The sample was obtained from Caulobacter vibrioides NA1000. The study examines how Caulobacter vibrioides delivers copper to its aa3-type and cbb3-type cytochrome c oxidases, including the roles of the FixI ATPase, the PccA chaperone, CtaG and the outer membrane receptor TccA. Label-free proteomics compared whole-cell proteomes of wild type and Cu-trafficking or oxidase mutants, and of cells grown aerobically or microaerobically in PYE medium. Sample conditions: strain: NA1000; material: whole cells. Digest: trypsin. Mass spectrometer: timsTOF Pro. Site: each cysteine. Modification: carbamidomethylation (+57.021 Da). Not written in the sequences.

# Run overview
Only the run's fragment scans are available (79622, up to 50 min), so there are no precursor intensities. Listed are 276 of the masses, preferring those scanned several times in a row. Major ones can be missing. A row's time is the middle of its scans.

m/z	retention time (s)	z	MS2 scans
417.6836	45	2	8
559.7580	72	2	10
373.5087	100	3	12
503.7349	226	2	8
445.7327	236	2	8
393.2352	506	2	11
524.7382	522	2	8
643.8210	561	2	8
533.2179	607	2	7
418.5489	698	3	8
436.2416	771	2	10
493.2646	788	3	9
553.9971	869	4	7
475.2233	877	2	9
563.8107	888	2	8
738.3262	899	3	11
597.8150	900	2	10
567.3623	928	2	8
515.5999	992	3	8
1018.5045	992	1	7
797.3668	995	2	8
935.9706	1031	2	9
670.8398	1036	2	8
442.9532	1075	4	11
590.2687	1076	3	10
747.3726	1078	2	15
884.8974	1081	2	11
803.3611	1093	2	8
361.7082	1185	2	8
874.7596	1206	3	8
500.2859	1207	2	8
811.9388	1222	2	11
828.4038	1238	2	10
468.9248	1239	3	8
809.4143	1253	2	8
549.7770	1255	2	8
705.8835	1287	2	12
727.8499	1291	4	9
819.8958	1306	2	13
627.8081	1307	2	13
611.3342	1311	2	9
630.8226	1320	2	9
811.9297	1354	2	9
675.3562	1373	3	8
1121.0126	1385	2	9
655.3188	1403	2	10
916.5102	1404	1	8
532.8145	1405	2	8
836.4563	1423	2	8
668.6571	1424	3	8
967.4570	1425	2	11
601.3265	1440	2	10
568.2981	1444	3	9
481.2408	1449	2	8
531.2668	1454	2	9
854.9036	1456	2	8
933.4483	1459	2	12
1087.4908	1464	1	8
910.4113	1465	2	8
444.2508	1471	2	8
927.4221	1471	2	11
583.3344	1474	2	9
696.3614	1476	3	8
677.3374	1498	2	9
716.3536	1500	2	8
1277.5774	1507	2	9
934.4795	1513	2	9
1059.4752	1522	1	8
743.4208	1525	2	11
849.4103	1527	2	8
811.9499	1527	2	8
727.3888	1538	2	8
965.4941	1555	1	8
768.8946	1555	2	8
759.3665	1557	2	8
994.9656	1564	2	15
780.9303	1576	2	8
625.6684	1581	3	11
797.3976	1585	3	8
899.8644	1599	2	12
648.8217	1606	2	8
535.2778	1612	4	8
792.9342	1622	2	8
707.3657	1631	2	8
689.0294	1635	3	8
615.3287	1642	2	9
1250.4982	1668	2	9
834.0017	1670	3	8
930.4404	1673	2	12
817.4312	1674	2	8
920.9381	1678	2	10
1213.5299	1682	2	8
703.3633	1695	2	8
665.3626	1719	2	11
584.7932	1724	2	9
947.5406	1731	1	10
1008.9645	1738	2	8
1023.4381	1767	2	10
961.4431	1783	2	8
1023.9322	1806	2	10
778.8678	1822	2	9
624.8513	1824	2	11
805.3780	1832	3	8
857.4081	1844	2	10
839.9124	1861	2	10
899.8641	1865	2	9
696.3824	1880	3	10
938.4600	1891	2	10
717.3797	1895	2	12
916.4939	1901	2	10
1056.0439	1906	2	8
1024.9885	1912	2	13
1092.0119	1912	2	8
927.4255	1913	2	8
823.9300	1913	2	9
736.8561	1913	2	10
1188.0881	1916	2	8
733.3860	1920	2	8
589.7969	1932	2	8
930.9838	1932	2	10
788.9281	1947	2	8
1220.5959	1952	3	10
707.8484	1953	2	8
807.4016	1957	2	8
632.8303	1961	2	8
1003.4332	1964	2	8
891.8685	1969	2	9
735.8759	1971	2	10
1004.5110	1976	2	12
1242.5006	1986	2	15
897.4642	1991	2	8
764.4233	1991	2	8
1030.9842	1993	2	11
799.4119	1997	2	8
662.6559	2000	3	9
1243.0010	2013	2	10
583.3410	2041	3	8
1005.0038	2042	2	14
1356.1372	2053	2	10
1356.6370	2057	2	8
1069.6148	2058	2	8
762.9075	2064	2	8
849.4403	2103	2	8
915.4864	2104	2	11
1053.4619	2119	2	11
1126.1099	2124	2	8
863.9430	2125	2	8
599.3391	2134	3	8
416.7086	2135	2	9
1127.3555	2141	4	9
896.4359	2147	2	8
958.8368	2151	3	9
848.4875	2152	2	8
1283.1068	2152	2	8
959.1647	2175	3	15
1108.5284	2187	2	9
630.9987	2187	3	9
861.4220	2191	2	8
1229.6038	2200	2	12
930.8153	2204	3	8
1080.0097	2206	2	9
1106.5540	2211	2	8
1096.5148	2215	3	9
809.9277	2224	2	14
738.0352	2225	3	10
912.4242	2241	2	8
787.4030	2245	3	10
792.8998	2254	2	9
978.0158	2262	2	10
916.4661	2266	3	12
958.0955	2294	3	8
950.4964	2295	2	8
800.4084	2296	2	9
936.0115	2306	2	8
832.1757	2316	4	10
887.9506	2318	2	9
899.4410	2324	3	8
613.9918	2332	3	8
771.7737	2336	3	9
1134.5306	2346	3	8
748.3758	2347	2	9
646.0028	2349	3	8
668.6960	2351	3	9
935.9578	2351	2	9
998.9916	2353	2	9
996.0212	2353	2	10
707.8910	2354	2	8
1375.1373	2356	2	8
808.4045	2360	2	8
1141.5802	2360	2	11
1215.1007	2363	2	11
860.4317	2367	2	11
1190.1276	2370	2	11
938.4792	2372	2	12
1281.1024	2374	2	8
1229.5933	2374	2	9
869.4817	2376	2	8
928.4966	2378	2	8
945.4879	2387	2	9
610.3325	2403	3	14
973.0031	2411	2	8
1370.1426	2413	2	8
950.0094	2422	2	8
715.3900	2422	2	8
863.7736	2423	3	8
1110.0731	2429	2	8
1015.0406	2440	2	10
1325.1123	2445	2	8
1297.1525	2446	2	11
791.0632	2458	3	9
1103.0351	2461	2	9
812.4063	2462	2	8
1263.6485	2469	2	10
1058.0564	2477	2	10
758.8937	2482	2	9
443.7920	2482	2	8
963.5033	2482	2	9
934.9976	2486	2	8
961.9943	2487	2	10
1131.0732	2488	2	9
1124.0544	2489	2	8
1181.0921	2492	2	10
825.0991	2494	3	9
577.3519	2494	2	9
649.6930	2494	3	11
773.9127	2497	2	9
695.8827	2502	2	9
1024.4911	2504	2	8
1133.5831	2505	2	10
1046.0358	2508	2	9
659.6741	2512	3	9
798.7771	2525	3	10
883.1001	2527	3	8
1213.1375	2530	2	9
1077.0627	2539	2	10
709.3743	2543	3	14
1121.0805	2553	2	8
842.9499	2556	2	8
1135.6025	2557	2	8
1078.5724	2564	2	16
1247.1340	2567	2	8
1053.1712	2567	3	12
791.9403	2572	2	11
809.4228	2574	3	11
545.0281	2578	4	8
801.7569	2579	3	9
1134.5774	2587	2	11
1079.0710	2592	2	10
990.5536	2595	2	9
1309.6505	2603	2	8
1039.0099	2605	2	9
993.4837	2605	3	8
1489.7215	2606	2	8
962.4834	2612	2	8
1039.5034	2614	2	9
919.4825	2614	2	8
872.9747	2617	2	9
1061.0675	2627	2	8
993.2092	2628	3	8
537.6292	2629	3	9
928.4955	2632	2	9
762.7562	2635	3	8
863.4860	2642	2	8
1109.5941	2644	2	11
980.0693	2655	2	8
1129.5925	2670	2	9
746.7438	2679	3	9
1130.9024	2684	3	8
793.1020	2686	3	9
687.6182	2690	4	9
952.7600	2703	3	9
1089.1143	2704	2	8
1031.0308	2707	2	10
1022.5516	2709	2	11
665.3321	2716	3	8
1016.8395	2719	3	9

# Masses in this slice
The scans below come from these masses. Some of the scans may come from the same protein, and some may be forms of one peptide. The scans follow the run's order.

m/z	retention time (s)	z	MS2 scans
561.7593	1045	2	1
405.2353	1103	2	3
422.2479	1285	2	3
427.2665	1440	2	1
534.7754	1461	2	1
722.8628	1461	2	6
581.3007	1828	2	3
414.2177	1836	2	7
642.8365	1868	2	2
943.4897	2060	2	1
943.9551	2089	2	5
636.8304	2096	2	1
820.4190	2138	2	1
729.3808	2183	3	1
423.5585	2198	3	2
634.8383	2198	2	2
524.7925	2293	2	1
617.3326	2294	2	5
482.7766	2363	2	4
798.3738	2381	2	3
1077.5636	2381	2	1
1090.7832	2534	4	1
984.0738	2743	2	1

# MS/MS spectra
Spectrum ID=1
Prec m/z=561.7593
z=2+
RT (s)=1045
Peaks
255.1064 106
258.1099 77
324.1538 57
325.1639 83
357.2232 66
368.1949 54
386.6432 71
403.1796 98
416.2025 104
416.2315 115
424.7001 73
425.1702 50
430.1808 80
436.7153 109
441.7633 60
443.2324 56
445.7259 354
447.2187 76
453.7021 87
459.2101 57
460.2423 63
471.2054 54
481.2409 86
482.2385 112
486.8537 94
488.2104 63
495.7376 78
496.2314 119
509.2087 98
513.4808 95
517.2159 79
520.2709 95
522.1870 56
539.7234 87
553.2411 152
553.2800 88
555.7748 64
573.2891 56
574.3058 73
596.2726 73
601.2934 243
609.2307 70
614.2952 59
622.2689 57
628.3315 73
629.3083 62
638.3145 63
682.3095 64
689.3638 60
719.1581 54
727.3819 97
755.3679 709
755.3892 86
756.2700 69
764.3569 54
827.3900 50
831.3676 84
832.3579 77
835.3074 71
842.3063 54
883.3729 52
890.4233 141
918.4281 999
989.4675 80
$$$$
Fragment ions: y4 (425.1702), b5 (601.2934), b7 +PG (755.3679), b8 +Y (918.4281), b9 +A (989.4675), b3-NH3 (368.1949), a3 (357.2232), prec-NH3++ (553.2411), internal DRES (488.2104)
Ranked matches:
* LDRESPGYAD (confidence 0.99)

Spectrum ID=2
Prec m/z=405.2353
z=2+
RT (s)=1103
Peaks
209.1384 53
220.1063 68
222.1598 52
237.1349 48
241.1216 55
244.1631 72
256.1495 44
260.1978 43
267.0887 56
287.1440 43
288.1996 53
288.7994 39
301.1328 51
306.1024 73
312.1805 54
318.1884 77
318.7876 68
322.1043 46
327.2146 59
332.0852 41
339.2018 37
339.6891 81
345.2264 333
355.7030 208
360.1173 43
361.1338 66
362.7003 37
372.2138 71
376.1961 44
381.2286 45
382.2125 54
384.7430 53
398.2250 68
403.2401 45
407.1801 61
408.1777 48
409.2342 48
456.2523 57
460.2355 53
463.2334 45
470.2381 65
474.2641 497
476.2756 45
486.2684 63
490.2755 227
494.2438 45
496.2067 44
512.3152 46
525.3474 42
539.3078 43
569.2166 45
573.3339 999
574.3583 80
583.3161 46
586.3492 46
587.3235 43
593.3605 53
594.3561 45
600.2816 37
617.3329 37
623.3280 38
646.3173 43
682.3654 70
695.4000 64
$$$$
Fragment ions: y2 +LR (288.1996), y3 +G (345.2264), y4 +E (474.2641), y5 +V (573.3339), y6++ +H (355.7030), b2 +VH (237.1349), y3-H2O (327.2146), y4-H2O (456.2523), b3-H2O (318.1884), b6-H2O (617.3329), a2 (209.1384)
Ranked matches:
* VHVEGLR (confidence 0.99)

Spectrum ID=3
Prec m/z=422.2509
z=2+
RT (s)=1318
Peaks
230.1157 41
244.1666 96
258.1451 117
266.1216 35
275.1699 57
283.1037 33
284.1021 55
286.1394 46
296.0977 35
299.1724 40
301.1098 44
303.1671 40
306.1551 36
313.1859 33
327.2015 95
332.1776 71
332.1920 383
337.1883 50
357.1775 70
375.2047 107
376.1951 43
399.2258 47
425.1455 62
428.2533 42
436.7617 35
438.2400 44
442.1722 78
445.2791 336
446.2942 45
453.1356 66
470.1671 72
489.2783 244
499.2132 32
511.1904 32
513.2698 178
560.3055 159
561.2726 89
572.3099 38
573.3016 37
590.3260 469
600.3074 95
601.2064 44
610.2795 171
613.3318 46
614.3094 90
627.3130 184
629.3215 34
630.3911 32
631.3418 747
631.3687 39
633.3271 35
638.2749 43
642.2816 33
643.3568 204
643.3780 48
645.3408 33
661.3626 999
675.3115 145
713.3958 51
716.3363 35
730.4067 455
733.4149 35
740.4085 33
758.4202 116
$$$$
Fragment ions: y2 +QK (275.1699), y3 +G (332.1920), y4 +L (445.2791), y5 +D (560.3055), y6 +A (631.3418), y7 +V (730.4067), b4 (399.2258), y2-NH3 (258.1451), y4-NH3 (428.2533), y6-H2O (613.3318), y6-NH3 (614.3094), y7-NH3 (713.3958), internal VAD (286.1394), internal LGQ (299.1724), internal ADLG (357.1775)
Ranked matches:
* IVADLGQK (confidence 0.99)

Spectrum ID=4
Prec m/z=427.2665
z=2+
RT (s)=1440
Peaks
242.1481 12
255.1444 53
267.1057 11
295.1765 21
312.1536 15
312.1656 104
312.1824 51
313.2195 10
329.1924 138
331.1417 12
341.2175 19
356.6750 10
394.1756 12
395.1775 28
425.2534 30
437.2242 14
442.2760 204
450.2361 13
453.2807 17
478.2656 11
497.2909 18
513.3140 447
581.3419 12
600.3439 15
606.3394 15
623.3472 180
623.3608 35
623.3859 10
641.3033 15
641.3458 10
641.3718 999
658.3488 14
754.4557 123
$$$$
Fragment ions: y3 +GPR (329.1924), y4 +L (442.2760), y5 +A (513.3140), y6 +Q (641.3718), y7 +I (754.4557), b3 +VIQ (341.2175), y2-NH3 (255.1444), y3-NH3 (312.1656), y4-NH3 (425.2534), a3 (313.2195), internal IQ (242.1481)
Ranked matches:
* VIQALGPR (confidence 0.99)

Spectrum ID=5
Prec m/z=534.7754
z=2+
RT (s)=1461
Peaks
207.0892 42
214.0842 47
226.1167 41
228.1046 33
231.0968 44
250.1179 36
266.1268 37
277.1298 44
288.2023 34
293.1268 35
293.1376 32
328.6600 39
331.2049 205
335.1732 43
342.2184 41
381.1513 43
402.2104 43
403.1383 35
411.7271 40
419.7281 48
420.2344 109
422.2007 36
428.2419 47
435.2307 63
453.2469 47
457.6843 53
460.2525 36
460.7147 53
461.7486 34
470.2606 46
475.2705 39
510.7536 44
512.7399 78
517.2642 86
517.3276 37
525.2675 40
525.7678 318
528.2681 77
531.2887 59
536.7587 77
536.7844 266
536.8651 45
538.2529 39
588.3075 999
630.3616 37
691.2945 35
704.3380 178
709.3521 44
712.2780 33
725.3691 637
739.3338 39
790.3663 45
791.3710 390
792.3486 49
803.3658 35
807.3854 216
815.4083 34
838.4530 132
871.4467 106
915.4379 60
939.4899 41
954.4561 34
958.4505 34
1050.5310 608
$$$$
Fragment ions: y3 +GVR (331.2049), y4 +E (460.2525), y5 +A (531.2887), y6 +G (588.3075), y7 +H (725.3691), y8 +L (838.4530), y8++ (419.7281), y9 +T (939.4899), y9++ (470.2606), b2 +ET (231.0968), b5 +LHG (538.2529), y9-NH3++ (461.7486), prec-H2O++ (525.7678)
Ranked matches:
* ETLHGAEGVR (confidence 0.99)

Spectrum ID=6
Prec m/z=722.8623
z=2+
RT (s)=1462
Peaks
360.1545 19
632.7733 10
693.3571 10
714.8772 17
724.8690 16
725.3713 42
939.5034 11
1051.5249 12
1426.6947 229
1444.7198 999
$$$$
Fragment ions: y7 (725.3713), y9 +TL (939.5034), y10-NH3 (1051.5249), b3-NH3 (360.1545), prec (1444.7198)
Ranked matches:
* QTFETLHGAEGVR (confidence 0.60)

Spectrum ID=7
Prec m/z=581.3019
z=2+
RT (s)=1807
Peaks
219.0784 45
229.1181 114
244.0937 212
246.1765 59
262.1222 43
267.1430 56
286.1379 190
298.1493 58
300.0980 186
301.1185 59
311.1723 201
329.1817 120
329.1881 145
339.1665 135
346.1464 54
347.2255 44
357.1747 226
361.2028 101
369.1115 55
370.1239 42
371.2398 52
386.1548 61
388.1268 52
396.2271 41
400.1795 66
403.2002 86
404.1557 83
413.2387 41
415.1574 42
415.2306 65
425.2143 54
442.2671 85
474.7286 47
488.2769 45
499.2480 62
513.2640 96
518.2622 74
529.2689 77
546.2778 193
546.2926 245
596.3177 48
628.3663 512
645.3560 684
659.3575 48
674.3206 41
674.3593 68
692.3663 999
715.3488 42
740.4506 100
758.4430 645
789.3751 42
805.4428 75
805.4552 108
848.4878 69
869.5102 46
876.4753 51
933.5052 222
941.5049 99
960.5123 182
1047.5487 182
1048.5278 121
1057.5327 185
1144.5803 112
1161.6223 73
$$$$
Fragment ions: y3 +SLK (347.2255), y6 +PTM(ox) (692.3663), y7 +L (805.4428), y8 +A (876.4753), y9 +G (933.5052), y10 +D (1048.5278), y6-CH4SO (628.3663), y6-H2O (674.3593)
Ranked matches:
* (ac)-ADGALPTM(ox)SLK (confidence 0.90)

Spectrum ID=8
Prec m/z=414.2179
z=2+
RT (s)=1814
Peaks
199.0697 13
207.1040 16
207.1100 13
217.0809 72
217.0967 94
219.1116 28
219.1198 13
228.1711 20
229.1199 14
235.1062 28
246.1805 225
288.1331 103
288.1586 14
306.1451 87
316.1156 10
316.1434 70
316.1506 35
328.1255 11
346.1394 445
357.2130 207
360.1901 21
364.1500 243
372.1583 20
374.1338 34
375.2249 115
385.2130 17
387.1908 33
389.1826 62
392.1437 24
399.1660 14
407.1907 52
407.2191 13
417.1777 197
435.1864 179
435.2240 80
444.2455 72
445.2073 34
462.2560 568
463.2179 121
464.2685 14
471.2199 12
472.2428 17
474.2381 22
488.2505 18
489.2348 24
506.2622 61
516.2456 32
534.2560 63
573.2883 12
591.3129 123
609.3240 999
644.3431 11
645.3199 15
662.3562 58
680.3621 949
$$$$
Fragment ions: y2 +VK (246.1805), y3 +E (375.2249), y4 +S (462.2560), y5 +F (609.3240), y6 +A (680.3621), b2 +FA (219.1116), y2-H2O (228.1711), y3-H2O (357.2130), y4-H2O (444.2455), y5-H2O (591.3129), y6-H2O (662.3562), internal SE-H2O (199.0697), internal SE (217.0809), internal FS-H2O (217.0967), internal EV (229.1199), internal FS (235.1062), internal AFS-H2O (288.1331), internal AFS (306.1451), internal SEV (316.1506), internal FSE-H2O (346.1394), internal FSE (364.1500), internal AFSE (435.1864), internal FSEV (463.2179)
Ranked matches:
* FAFSEVK (confidence 0.99)

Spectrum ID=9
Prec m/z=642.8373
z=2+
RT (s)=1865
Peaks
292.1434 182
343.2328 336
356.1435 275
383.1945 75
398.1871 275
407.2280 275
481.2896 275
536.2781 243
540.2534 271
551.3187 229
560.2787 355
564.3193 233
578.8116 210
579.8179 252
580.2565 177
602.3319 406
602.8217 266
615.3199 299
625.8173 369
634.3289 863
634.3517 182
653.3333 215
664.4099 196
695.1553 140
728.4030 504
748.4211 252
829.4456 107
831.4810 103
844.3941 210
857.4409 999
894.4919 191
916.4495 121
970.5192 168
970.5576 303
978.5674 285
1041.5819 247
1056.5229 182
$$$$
Fragment ions: y3 +M(ox)LK (407.2280), y5 +AH (615.3199), y6 +L (728.4030), y7 +E (857.4409), y8 +L (970.5576), y9 +A (1041.5819), y10++ +D (578.8116), y3-CH4SO (343.2328), y6-CH4SO (664.4099), prec-NH3++ (634.3289)
Ranked matches:
* QDALELAHM(ox)LK (confidence 0.99)

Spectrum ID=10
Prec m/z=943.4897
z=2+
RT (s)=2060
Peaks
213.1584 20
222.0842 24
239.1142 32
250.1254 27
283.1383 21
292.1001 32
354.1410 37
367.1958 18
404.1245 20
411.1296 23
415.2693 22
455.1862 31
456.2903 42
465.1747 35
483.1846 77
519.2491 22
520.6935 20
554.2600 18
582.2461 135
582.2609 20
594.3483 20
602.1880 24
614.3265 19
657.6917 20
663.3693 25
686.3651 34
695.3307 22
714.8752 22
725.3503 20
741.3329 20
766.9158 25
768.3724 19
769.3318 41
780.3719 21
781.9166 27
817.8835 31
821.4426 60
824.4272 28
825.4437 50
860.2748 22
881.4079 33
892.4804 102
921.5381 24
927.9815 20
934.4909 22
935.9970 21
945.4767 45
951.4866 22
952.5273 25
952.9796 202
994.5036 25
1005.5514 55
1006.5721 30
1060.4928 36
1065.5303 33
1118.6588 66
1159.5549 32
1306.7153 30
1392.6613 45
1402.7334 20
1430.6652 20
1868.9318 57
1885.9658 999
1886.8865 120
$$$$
Fragment ions: y4 (456.2903), y7 +NNH (821.4426), y8 +A (892.4804), y9 +L (1005.5514), y10 +I (1118.6588), y13++ +EVW (766.9158), y14++ +D (824.4272), b2 +TH (239.1142), b3 +D (354.1410), b4 +E (483.1846), b5 +V (582.2461), b7 +WI (881.4079), b8 +L (994.5036), b9 +A (1065.5303), b12 +NNH (1430.6652), b4-H2O (465.1747), a4 (455.1862), prec-H2O++ (934.4909), prec (1885.9658)
Ranked matches:
* THDEVWILANNHPIAR (confidence 0.99)

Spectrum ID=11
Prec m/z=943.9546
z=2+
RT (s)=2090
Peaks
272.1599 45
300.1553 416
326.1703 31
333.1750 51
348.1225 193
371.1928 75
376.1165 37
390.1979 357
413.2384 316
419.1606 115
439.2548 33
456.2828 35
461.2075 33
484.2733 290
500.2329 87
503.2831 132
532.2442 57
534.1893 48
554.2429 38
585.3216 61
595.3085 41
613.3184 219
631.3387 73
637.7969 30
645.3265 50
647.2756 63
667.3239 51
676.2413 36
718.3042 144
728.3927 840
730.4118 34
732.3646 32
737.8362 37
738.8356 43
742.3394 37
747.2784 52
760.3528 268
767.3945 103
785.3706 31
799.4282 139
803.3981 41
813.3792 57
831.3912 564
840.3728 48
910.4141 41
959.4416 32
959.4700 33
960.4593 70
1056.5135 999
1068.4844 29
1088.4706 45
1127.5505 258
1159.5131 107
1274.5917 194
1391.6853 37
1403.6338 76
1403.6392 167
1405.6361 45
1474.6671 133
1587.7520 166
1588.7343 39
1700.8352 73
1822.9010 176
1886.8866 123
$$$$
Fragment ions: y3 +DAK (333.1750), y4 +G (390.1979), y5 +I (503.2831), y7 +GA (631.3387), y8 +P (728.3927), y9 +A (799.4282), y10 +C (959.4700), y11 +P (1056.5135), y12 +A (1127.5505), y13 +M(ox) (1274.5917), y13++ (637.7969), y14 +E (1403.6338), y15 +A (1474.6671), y15++ (737.8362), y16 +I (1587.7520), y17 +L (1700.8352), b3 +DAL (300.1553), b4 +I (413.2384), b5 +A (484.2733), b6 +E (613.3184), b7 +M(ox) (760.3528), b8 +A (831.3912), b10 +PC (1088.4706), b11 +A (1159.5131), y16-H2O++ (785.3706), b6-H2O (595.3085), b7-H2O (742.3394), b8-CH4SO (767.3945), b8-H2O (813.3792), a3 (272.1599), a5 (456.2828), a6 (585.3216), a8 (803.3981), prec (1886.8866), internal AEM(ox) (348.1225), internal AEM(ox)A (419.1606), internal IAEM(ox) (461.2075), internal PCAPGA (554.2429)
Ranked matches:
* DALIAEM(ox)APCAPGAIGDAK (confidence 0.99)

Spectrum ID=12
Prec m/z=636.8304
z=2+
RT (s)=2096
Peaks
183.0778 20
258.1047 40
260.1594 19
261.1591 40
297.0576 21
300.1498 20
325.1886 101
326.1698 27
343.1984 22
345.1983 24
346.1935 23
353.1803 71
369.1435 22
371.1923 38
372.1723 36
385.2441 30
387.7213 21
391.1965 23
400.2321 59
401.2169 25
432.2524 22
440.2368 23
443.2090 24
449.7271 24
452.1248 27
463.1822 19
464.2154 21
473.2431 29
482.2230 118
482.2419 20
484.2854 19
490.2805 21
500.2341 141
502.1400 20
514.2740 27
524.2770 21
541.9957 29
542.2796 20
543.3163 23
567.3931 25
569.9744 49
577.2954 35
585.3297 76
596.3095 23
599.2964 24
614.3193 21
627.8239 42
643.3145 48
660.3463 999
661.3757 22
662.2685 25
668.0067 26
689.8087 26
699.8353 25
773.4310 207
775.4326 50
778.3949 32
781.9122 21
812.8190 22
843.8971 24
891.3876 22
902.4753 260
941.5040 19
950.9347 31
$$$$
Fragment ions: y3 +PQR (400.2321), y5 +PY (660.3463), y6 +I (773.4310), y7 +E (902.4753), b3 +EAG (258.1047), b4 +I (371.1923), b5 +E (500.2341), y5-NH3 (643.3145), b2-H2O (183.0778), b4-H2O (353.1803), b5-H2O (482.2230), a4 (343.1984), prec-H2O++ (627.8239)
Ranked matches:
* EAGIEIPYPQR (confidence 0.99)

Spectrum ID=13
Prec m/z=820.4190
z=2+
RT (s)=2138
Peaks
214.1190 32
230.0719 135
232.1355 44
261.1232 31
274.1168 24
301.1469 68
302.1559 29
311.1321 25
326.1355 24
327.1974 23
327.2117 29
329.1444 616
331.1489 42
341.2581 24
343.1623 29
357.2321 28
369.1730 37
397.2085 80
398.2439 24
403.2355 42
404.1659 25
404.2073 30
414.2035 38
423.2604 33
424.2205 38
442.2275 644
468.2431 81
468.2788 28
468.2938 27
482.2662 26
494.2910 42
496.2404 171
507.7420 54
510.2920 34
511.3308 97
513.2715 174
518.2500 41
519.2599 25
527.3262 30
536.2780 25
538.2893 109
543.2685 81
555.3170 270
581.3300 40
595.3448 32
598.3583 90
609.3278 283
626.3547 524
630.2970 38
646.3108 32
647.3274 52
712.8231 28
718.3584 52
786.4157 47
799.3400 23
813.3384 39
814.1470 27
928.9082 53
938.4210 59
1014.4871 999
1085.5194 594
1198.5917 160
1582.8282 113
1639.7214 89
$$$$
Fragment ions: y3 +EVR (403.2355), y4 +D (518.2500), y5 +Q (646.3108), y9 (1014.4871), y9++ (507.7420), y10 +A (1085.5194), y10++ (543.2685), y11 +L (1198.5917), b3 +DNV (329.1444), b4 +L (442.2275), b5 +L (555.3170), b6 +A (626.3547), b3-H2O (311.1321), b4-H2O (424.2205), b5-NH3 (538.2893), b6-NH3 (609.3278), a3 (301.1469), a6 (598.3583), internal NV (214.1190), internal APEA (369.1730)
Ranked matches:
* DNVLLAPEAAQDEVR (confidence 0.99)

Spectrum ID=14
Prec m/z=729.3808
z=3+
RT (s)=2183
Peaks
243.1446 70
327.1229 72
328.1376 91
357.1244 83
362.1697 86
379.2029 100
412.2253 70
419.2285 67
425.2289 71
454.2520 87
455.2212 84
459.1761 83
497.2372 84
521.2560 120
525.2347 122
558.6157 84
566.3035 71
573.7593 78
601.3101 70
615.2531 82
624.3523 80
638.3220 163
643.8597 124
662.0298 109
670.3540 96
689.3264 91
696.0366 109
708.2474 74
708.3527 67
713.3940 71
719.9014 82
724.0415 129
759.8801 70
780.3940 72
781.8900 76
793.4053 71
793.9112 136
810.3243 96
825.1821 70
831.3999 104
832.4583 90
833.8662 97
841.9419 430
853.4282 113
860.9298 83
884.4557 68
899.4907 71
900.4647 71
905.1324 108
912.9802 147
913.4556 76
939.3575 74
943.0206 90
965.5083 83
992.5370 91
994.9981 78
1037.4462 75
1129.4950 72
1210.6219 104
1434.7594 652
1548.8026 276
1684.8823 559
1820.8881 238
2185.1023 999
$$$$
Fragment ions: y4 (454.2520), y6 +AV (624.3523), y14 (1434.7594), y15 +N (1548.8026), y17++ +YI (912.9802), b3 +TPY (362.1697), b4 +Y (525.2347), b5 +I (638.3220), b14++ (781.8900), b7-H2O (831.3999), a4 (497.2372), internal GFTI (419.2285)
Ranked matches:
* TPYYINPAGFTIHSAVHAAR (confidence 0.90)

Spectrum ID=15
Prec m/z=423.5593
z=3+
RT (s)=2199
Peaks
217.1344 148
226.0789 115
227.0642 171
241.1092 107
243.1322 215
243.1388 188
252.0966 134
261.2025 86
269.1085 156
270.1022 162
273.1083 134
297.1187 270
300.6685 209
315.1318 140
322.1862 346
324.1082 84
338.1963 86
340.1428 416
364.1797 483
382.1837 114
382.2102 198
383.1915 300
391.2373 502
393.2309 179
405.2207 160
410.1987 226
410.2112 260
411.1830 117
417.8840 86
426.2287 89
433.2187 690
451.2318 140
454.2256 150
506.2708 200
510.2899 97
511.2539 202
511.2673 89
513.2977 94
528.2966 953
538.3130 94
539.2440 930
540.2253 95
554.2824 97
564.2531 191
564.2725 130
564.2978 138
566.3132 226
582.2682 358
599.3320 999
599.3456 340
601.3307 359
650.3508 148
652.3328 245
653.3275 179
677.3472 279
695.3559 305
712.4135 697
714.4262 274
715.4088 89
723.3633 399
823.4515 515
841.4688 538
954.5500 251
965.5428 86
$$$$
Fragment ions: y3 +MLK (391.2373), y4 +H (528.2966), y5 +A (599.3320), y6 +L (712.4135), y7 +E (841.4688), y8 +L (954.5500), y9++ +A (513.2977), b3 +QDA (315.1318), y4-H2O (510.2899), y4-NH3 (511.2673), y7-H2O (823.4515), b2-H2O (226.0789), b2-NH3 (227.0642), b3-H2O (297.1187), b4-H2O (410.1987), b4-NH3 (411.1830), b5-H2O (539.2440), b5-NH3 (540.2253), b6-H2O (652.3328), b7-H2O (723.3633), prec-NH3+++ (417.8840), internal HM (269.1085), internal LAH (322.1862), internal AHM (340.1428), internal ELAH (451.2318)
Ranked matches:
* QDALELAHMLK (confidence 0.99)

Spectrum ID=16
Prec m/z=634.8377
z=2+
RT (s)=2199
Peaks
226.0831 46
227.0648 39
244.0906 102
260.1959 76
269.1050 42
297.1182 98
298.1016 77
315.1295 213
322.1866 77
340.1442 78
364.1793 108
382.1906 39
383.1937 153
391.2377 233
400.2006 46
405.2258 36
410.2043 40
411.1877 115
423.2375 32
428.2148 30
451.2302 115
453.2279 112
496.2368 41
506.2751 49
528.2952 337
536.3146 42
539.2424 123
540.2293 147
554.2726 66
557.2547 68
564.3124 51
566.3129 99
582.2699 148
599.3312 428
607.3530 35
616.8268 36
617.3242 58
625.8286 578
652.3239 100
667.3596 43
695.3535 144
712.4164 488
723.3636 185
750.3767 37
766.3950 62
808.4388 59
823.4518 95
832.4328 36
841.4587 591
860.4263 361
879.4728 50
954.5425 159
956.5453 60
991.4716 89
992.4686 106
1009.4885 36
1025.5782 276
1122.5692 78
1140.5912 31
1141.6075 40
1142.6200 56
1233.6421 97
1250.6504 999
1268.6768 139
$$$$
Same neutral mass as scan 15, at another charge and at about the same time. Shared peaks include scan 15's b3, y3, y4, y5, y6, y7 and y8.
Fragment ions: y2 +LK (260.1959), y3 +M (391.2377), y4 +H (528.2952), y5 +A (599.3312), y6 +L (712.4164), y7 +E (841.4587), y8 +L (954.5425), y9 +A (1025.5782), b2 +QD (244.0906), b3 +A (315.1295), b4 +L (428.2148), b5 +E (557.2547), b10 (1122.5692), y7-H2O (823.4518), b2-H2O (226.0831), b2-NH3 (227.0648), b3-H2O (297.1182), b3-NH3 (298.1016), b4-H2O (410.2043), b4-NH3 (411.1877), b5-H2O (539.2424), b5-NH3 (540.2293), b6-H2O (652.3239), b7-H2O (723.3636), b8-H2O (860.4263), b9-H2O (991.4716), b9-H2O++ (496.2368), prec-H2O++ (625.8286), internal HM (269.1050), internal LAH (322.1866), internal AHM (340.1442), internal HML (382.1906), internal ELAH (451.2302), internal LAHM (453.2279), b9-H2O 13C (992.4686)
Ranked matches:
* QDALELAHMLK (confidence 0.99)

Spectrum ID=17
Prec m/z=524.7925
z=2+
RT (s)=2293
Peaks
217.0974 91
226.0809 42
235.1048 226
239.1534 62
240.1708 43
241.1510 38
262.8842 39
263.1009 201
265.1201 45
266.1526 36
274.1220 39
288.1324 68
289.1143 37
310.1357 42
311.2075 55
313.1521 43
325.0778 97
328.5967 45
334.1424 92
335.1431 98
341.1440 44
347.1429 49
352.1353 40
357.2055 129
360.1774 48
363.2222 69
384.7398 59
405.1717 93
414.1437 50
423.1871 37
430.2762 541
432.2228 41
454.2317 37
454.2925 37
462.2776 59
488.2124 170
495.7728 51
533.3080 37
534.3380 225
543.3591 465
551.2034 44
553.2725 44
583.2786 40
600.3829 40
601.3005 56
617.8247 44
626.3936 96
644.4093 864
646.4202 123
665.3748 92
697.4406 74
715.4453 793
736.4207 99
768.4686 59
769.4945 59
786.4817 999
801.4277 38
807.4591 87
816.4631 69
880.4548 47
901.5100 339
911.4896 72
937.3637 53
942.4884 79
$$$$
Fragment ions: y4 (430.2762), y5 +I (543.3591), y6 +T (644.4093), y7 +A (715.4453), y8 +A (786.4817), y9 +D (901.5100), b2 +FD (263.1009), b3 +A (334.1424), b4 +A (405.1717), y6-H2O (626.3936), y7-H2O (697.4406), y8-H2O (768.4686), y8-H2O++ (384.7398), b5-H2O (488.2124), b6-H2O (601.3005), a2 (235.1048)
Ranked matches:
* FDAATIAALR (confidence 0.99)

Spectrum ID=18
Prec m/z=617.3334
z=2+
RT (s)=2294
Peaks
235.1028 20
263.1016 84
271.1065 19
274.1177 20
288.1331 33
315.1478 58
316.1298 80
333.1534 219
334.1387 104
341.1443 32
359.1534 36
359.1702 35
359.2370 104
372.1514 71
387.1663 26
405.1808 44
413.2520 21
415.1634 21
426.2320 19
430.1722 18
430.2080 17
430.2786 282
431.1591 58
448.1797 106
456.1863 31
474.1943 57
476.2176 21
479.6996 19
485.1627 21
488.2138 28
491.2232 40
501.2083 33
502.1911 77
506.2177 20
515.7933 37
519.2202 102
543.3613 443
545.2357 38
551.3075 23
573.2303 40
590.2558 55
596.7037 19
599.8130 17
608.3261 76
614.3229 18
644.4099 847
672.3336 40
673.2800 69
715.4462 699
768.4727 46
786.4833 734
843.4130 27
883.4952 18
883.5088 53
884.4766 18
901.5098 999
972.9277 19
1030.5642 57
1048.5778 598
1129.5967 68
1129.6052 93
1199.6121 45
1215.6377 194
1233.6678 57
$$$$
Compared with scan 17, the neutral mass is about 185.08 Da heavier. Shared peaks include scan 17's y4, y5, y6, y7, y8 and y9. Shifted by that mass: that scan's b2 to 448.1797 (b4 here), b3 to 519.2202 (b5 here), b4 to 590.2558 (b6 here).
Fragment ions: y3 +ALR (359.2370), y4 +A (430.2786), y5 +I (543.3613), y6 +T (644.4099), y7 +A (715.4462), y8 +A (786.4833), y9 +D (901.5098), y10 +F (1048.5778), b3 +NAF (333.1534), b4 +D (448.1797), b5 +A (519.2202), b6 +A (590.2558), y4-NH3 (413.2520), y8-H2O (768.4727), y9-H2O (883.4952), y9-NH3 (884.4766), y10-H2O (1030.5642), y11-H2O++ (551.3075), b3-H2O (315.1478), b3-NH3 (316.1298), b4-H2O (430.1722), b4-NH3 (431.1591), b5-H2O (501.2083), b5-NH3 (502.1911), b6-NH3 (573.2303), a5 (491.2232), prec-H2O++ (608.3261), internal FD (263.1016), internal AFD (334.1387), internal DAAT (359.1534)
Ranked matches:
* NAFDAATIAALR (confidence 0.99)

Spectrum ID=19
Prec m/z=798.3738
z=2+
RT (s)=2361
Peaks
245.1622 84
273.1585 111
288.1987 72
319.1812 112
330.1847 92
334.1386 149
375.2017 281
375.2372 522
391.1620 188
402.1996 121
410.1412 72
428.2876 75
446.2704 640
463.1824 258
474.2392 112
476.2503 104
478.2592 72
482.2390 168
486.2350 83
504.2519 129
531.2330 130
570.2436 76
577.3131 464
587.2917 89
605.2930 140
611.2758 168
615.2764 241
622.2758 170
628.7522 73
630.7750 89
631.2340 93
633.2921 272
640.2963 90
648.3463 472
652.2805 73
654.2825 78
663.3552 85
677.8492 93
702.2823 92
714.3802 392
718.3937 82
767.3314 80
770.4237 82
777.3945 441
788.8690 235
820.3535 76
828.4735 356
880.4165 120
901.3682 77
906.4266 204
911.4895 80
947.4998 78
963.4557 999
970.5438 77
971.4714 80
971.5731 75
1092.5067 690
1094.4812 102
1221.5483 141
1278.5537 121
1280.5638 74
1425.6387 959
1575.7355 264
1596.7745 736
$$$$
Fragment ions: y2 +LR (288.1987), y3 +S (375.2372), y4 +A (446.2704), y5 +M (577.3131), y6 +A (648.3463), y7 +E (777.3945), y8 +E (906.4266), y9 +G (963.4557), y9++ (482.2390), y10 +E (1092.5067), y11 +E (1221.5483), y11++ (611.2758), y12 +G (1278.5537), y13 +F (1425.6387), b4 (375.2017), b5 +E (504.2519), b6 +E (633.2921), y12-H2O++ (630.7750), b5-H2O (486.2350), b6-H2O (615.2764), a5 (476.2503), a6 (605.2930), internal FGE (334.1386), internal FGEE (463.1824)
Ranked matches:
* GLFGEEGEEAMASLR (confidence 0.99)

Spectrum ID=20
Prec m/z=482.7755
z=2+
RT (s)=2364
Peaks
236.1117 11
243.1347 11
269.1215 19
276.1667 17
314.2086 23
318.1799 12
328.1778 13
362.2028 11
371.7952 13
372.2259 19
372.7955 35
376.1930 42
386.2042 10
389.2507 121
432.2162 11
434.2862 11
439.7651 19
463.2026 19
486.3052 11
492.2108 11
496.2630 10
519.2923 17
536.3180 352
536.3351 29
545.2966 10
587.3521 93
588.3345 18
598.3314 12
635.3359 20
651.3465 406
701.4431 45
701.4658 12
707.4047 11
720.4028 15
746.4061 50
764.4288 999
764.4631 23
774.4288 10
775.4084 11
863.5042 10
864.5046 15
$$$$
Fragment ions: y2 +TR (276.1667), y3 +I (389.2507), y4 +F (536.3180), y5 +D (651.3465), y6 +L (764.4288), y7 +V (863.5042), b3 +TVL (314.2086), y3-NH3 (372.2259), y4-NH3 (519.2923)
Ranked matches:
* TVLDFITR (confidence 0.99)

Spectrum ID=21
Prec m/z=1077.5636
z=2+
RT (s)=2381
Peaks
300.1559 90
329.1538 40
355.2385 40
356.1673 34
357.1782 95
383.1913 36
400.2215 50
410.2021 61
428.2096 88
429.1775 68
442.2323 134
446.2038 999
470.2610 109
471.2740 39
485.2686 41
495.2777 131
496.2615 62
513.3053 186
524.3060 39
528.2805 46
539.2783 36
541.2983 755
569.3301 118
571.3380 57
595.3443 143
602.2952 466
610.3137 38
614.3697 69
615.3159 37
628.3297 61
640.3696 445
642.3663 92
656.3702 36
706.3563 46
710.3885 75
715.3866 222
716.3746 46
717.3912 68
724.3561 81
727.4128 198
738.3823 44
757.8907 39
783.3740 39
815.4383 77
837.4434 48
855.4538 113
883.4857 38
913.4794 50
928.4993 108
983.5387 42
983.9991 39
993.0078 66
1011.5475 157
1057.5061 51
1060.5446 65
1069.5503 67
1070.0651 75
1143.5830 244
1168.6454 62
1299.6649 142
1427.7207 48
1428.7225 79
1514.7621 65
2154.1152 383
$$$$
Fragment ions: y11 (1299.6649), y12 +Q (1427.7207), b7 (855.4538), b4-NH3 (495.2777), b7-H2O (837.4434), prec (2154.1152), y12 13C (1428.7225)
Ranked matches:
* RQARNTQLVLM(ox)EESHLGR (confidence 0.30)
* AVEGLAVTPAFALVDGN(deam)YAFK (confidence 0.20)

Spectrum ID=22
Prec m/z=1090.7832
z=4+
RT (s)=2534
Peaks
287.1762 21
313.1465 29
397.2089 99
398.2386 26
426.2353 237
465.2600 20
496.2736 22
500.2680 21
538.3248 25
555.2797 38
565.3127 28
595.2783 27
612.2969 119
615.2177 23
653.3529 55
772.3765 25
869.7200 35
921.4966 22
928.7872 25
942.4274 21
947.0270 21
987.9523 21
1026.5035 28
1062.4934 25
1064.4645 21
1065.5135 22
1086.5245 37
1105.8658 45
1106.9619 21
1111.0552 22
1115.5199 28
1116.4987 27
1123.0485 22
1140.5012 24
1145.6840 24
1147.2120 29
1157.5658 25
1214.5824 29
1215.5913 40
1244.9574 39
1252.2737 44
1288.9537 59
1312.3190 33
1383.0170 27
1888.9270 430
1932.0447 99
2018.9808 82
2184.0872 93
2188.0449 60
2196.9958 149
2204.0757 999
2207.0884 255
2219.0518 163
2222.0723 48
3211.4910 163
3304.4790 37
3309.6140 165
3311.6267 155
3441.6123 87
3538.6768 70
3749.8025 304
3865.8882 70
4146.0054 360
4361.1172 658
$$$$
Fragment ions: y29 (3211.4910), y31+++ +EV (1147.2120), y32 +V (3538.6768), y36+++ (1312.3190), y39++++ +NPI (1065.5135), b3 +TNP (313.1465), b4 +I (426.2353), b6 +AD (612.2969), b9 +PIV (921.4966), b6-NH3 (595.2783), a4 (398.2386), prec-NH3++++ (1086.5245)
Ranked matches:
* TNPIADPIVEVPDTDAM(ox)SPLVHM(ox)DSTPEGAVTVWINRPDK (confidence 0.60)

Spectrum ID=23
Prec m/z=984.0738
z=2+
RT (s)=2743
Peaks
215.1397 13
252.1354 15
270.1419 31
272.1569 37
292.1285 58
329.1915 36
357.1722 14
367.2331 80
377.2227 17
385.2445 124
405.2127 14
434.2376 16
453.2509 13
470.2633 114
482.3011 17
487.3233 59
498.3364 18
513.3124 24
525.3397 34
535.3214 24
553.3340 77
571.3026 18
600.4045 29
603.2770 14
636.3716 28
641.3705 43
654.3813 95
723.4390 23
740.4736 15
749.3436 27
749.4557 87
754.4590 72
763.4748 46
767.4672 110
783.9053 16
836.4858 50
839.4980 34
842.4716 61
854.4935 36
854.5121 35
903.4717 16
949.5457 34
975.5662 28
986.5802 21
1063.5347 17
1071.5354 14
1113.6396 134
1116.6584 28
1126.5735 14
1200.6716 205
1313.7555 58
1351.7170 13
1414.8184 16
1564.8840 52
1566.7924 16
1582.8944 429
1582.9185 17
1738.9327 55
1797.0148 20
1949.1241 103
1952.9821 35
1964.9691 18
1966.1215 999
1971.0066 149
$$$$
Compared with scan 4, this peptide measures about 1113.61 Da heavier. The peaks in common include that scan's y3, y5, y6 and y7.
Fragment ions: y3 +GPR (329.1915), y5 +AL (513.3124), y6 +Q (641.3705), y7 +I (754.4590), y10 +PYV (1113.6396), y11 +S (1200.6716), y12 +I (1313.7555), y13 +T (1414.8184), y15 +PA (1582.8944), y16++ +T (842.4716), y17 +L (1797.0148), b4 (385.2445), b5 +P (482.3011), b6 +A (553.3340), b7 +T (654.3813), b8 +I (767.4672), b9 +S (854.4935), y15-H2O (1564.8840), b4-H2O (367.2331), b6-H2O (535.3214), b7-H2O (636.3716), b8-H2O (749.4557), b9-H2O (836.4858), a6 (525.3397), prec-NH3++ (975.5662), internal LT (215.1397), internal TPA-H2O (252.1354), internal TPA (270.1419), internal PATIS (470.2633)
Ranked matches:
* LGLTPATISPYVIQALGPR (confidence 0.99)

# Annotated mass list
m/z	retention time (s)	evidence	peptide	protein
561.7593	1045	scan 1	LDRESPGYAD	CC_1201
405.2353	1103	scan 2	VHVEGLR	rnhB
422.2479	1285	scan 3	IVADLGQK	CC_1201
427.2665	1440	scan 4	VIQALGPR	Methylglutaconyl-CoA hydratase (A0A0H3CA75)
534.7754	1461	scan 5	ETLHGAEGVR	Methylglutaconyl-CoA hydratase (A0A0H3CA75)
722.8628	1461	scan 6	QTFETLHGAEGVR (uncertain)	Methylglutaconyl-CoA hydratase (A0A0H3CA75), if the peptide is right
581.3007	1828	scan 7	(ac)-ADGALPTM(ox)SLK	CC_1201
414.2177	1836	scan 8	FAFSEVK	Methylglutaconyl-CoA hydratase (A0A0H3CA75)
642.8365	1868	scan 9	QDALELAHM(ox)LK	Methylglutaconyl-CoA hydratase (A0A0H3CA75)
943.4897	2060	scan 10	THDEVWILANNHPIAR	FliN family protein (A0A0H3CBL7)
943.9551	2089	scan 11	DALIAEM(ox)APCAPGAIGDAK	Methylglutaconyl-CoA hydratase (A0A0H3CA75)
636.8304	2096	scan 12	EAGIEIPYPQR	Small-conductance mechanosensitive channel (A0A0H3CBE1)
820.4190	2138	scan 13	DNVLLAPEAAQDEVR	CC_1201
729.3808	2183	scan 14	TPYYINPAGFTIHSAVHAAR	CC_1201
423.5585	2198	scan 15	QDALELAHMLK	Methylglutaconyl-CoA hydratase (A0A0H3CA75)
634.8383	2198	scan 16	QDALELAHMLK	Methylglutaconyl-CoA hydratase (A0A0H3CA75)
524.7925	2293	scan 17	FDAATIAALR	Methylglutaconyl-CoA hydratase (A0A0H3CA75)
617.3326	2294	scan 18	NAFDAATIAALR	Methylglutaconyl-CoA hydratase (A0A0H3CA75)
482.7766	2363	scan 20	TVLDFITR	uppP
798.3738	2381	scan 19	GLFGEEGEEAMASLR	Small-conductance mechanosensitive channel (A0A0H3CBE1)
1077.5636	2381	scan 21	RQARNTQLVLM(ox)EESHLGR (only a guess)	-
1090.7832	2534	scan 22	TNPIADPIVEVPDTDAM(ox)SPLVHM(ox)DSTPEGAVTVWINRPDK (uncertain)	Methylglutaconyl-CoA hydratase (A0A0H3CA75), if the peptide is right
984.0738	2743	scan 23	LGLTPATISPYVIQALGPR	Methylglutaconyl-CoA hydratase (A0A0H3CA75)

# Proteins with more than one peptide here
- Scans 1, 3, 7, 13 and 14: 5 peptides of Putative aldolase class 2 protein CC_1201 (CC_1201, Q9A8Z4). These scans cover residues 2-12, 87-106, 162-169, 212-226 and 248-257 of its 257 residues.
- Scans 4, 5, 8, 9, 11, 15, 16, 17, 18 and 23: 8 peptides of Methylglutaconyl-CoA hydratase (CCNA_02251, A0A0H3CA75). These scans cover residues 43-54, 58-67, 100-110, 149-174 and 212-230 of its 279 residues. Scans 6 and 22 may belong here too.
- Scans 12 and 19: 2 peptides of Small-conductance mechanosensitive channel (CCNA_03095, A0A0H3CBE1). These scans cover residues 267-277 and 283-297 of its 341 residues.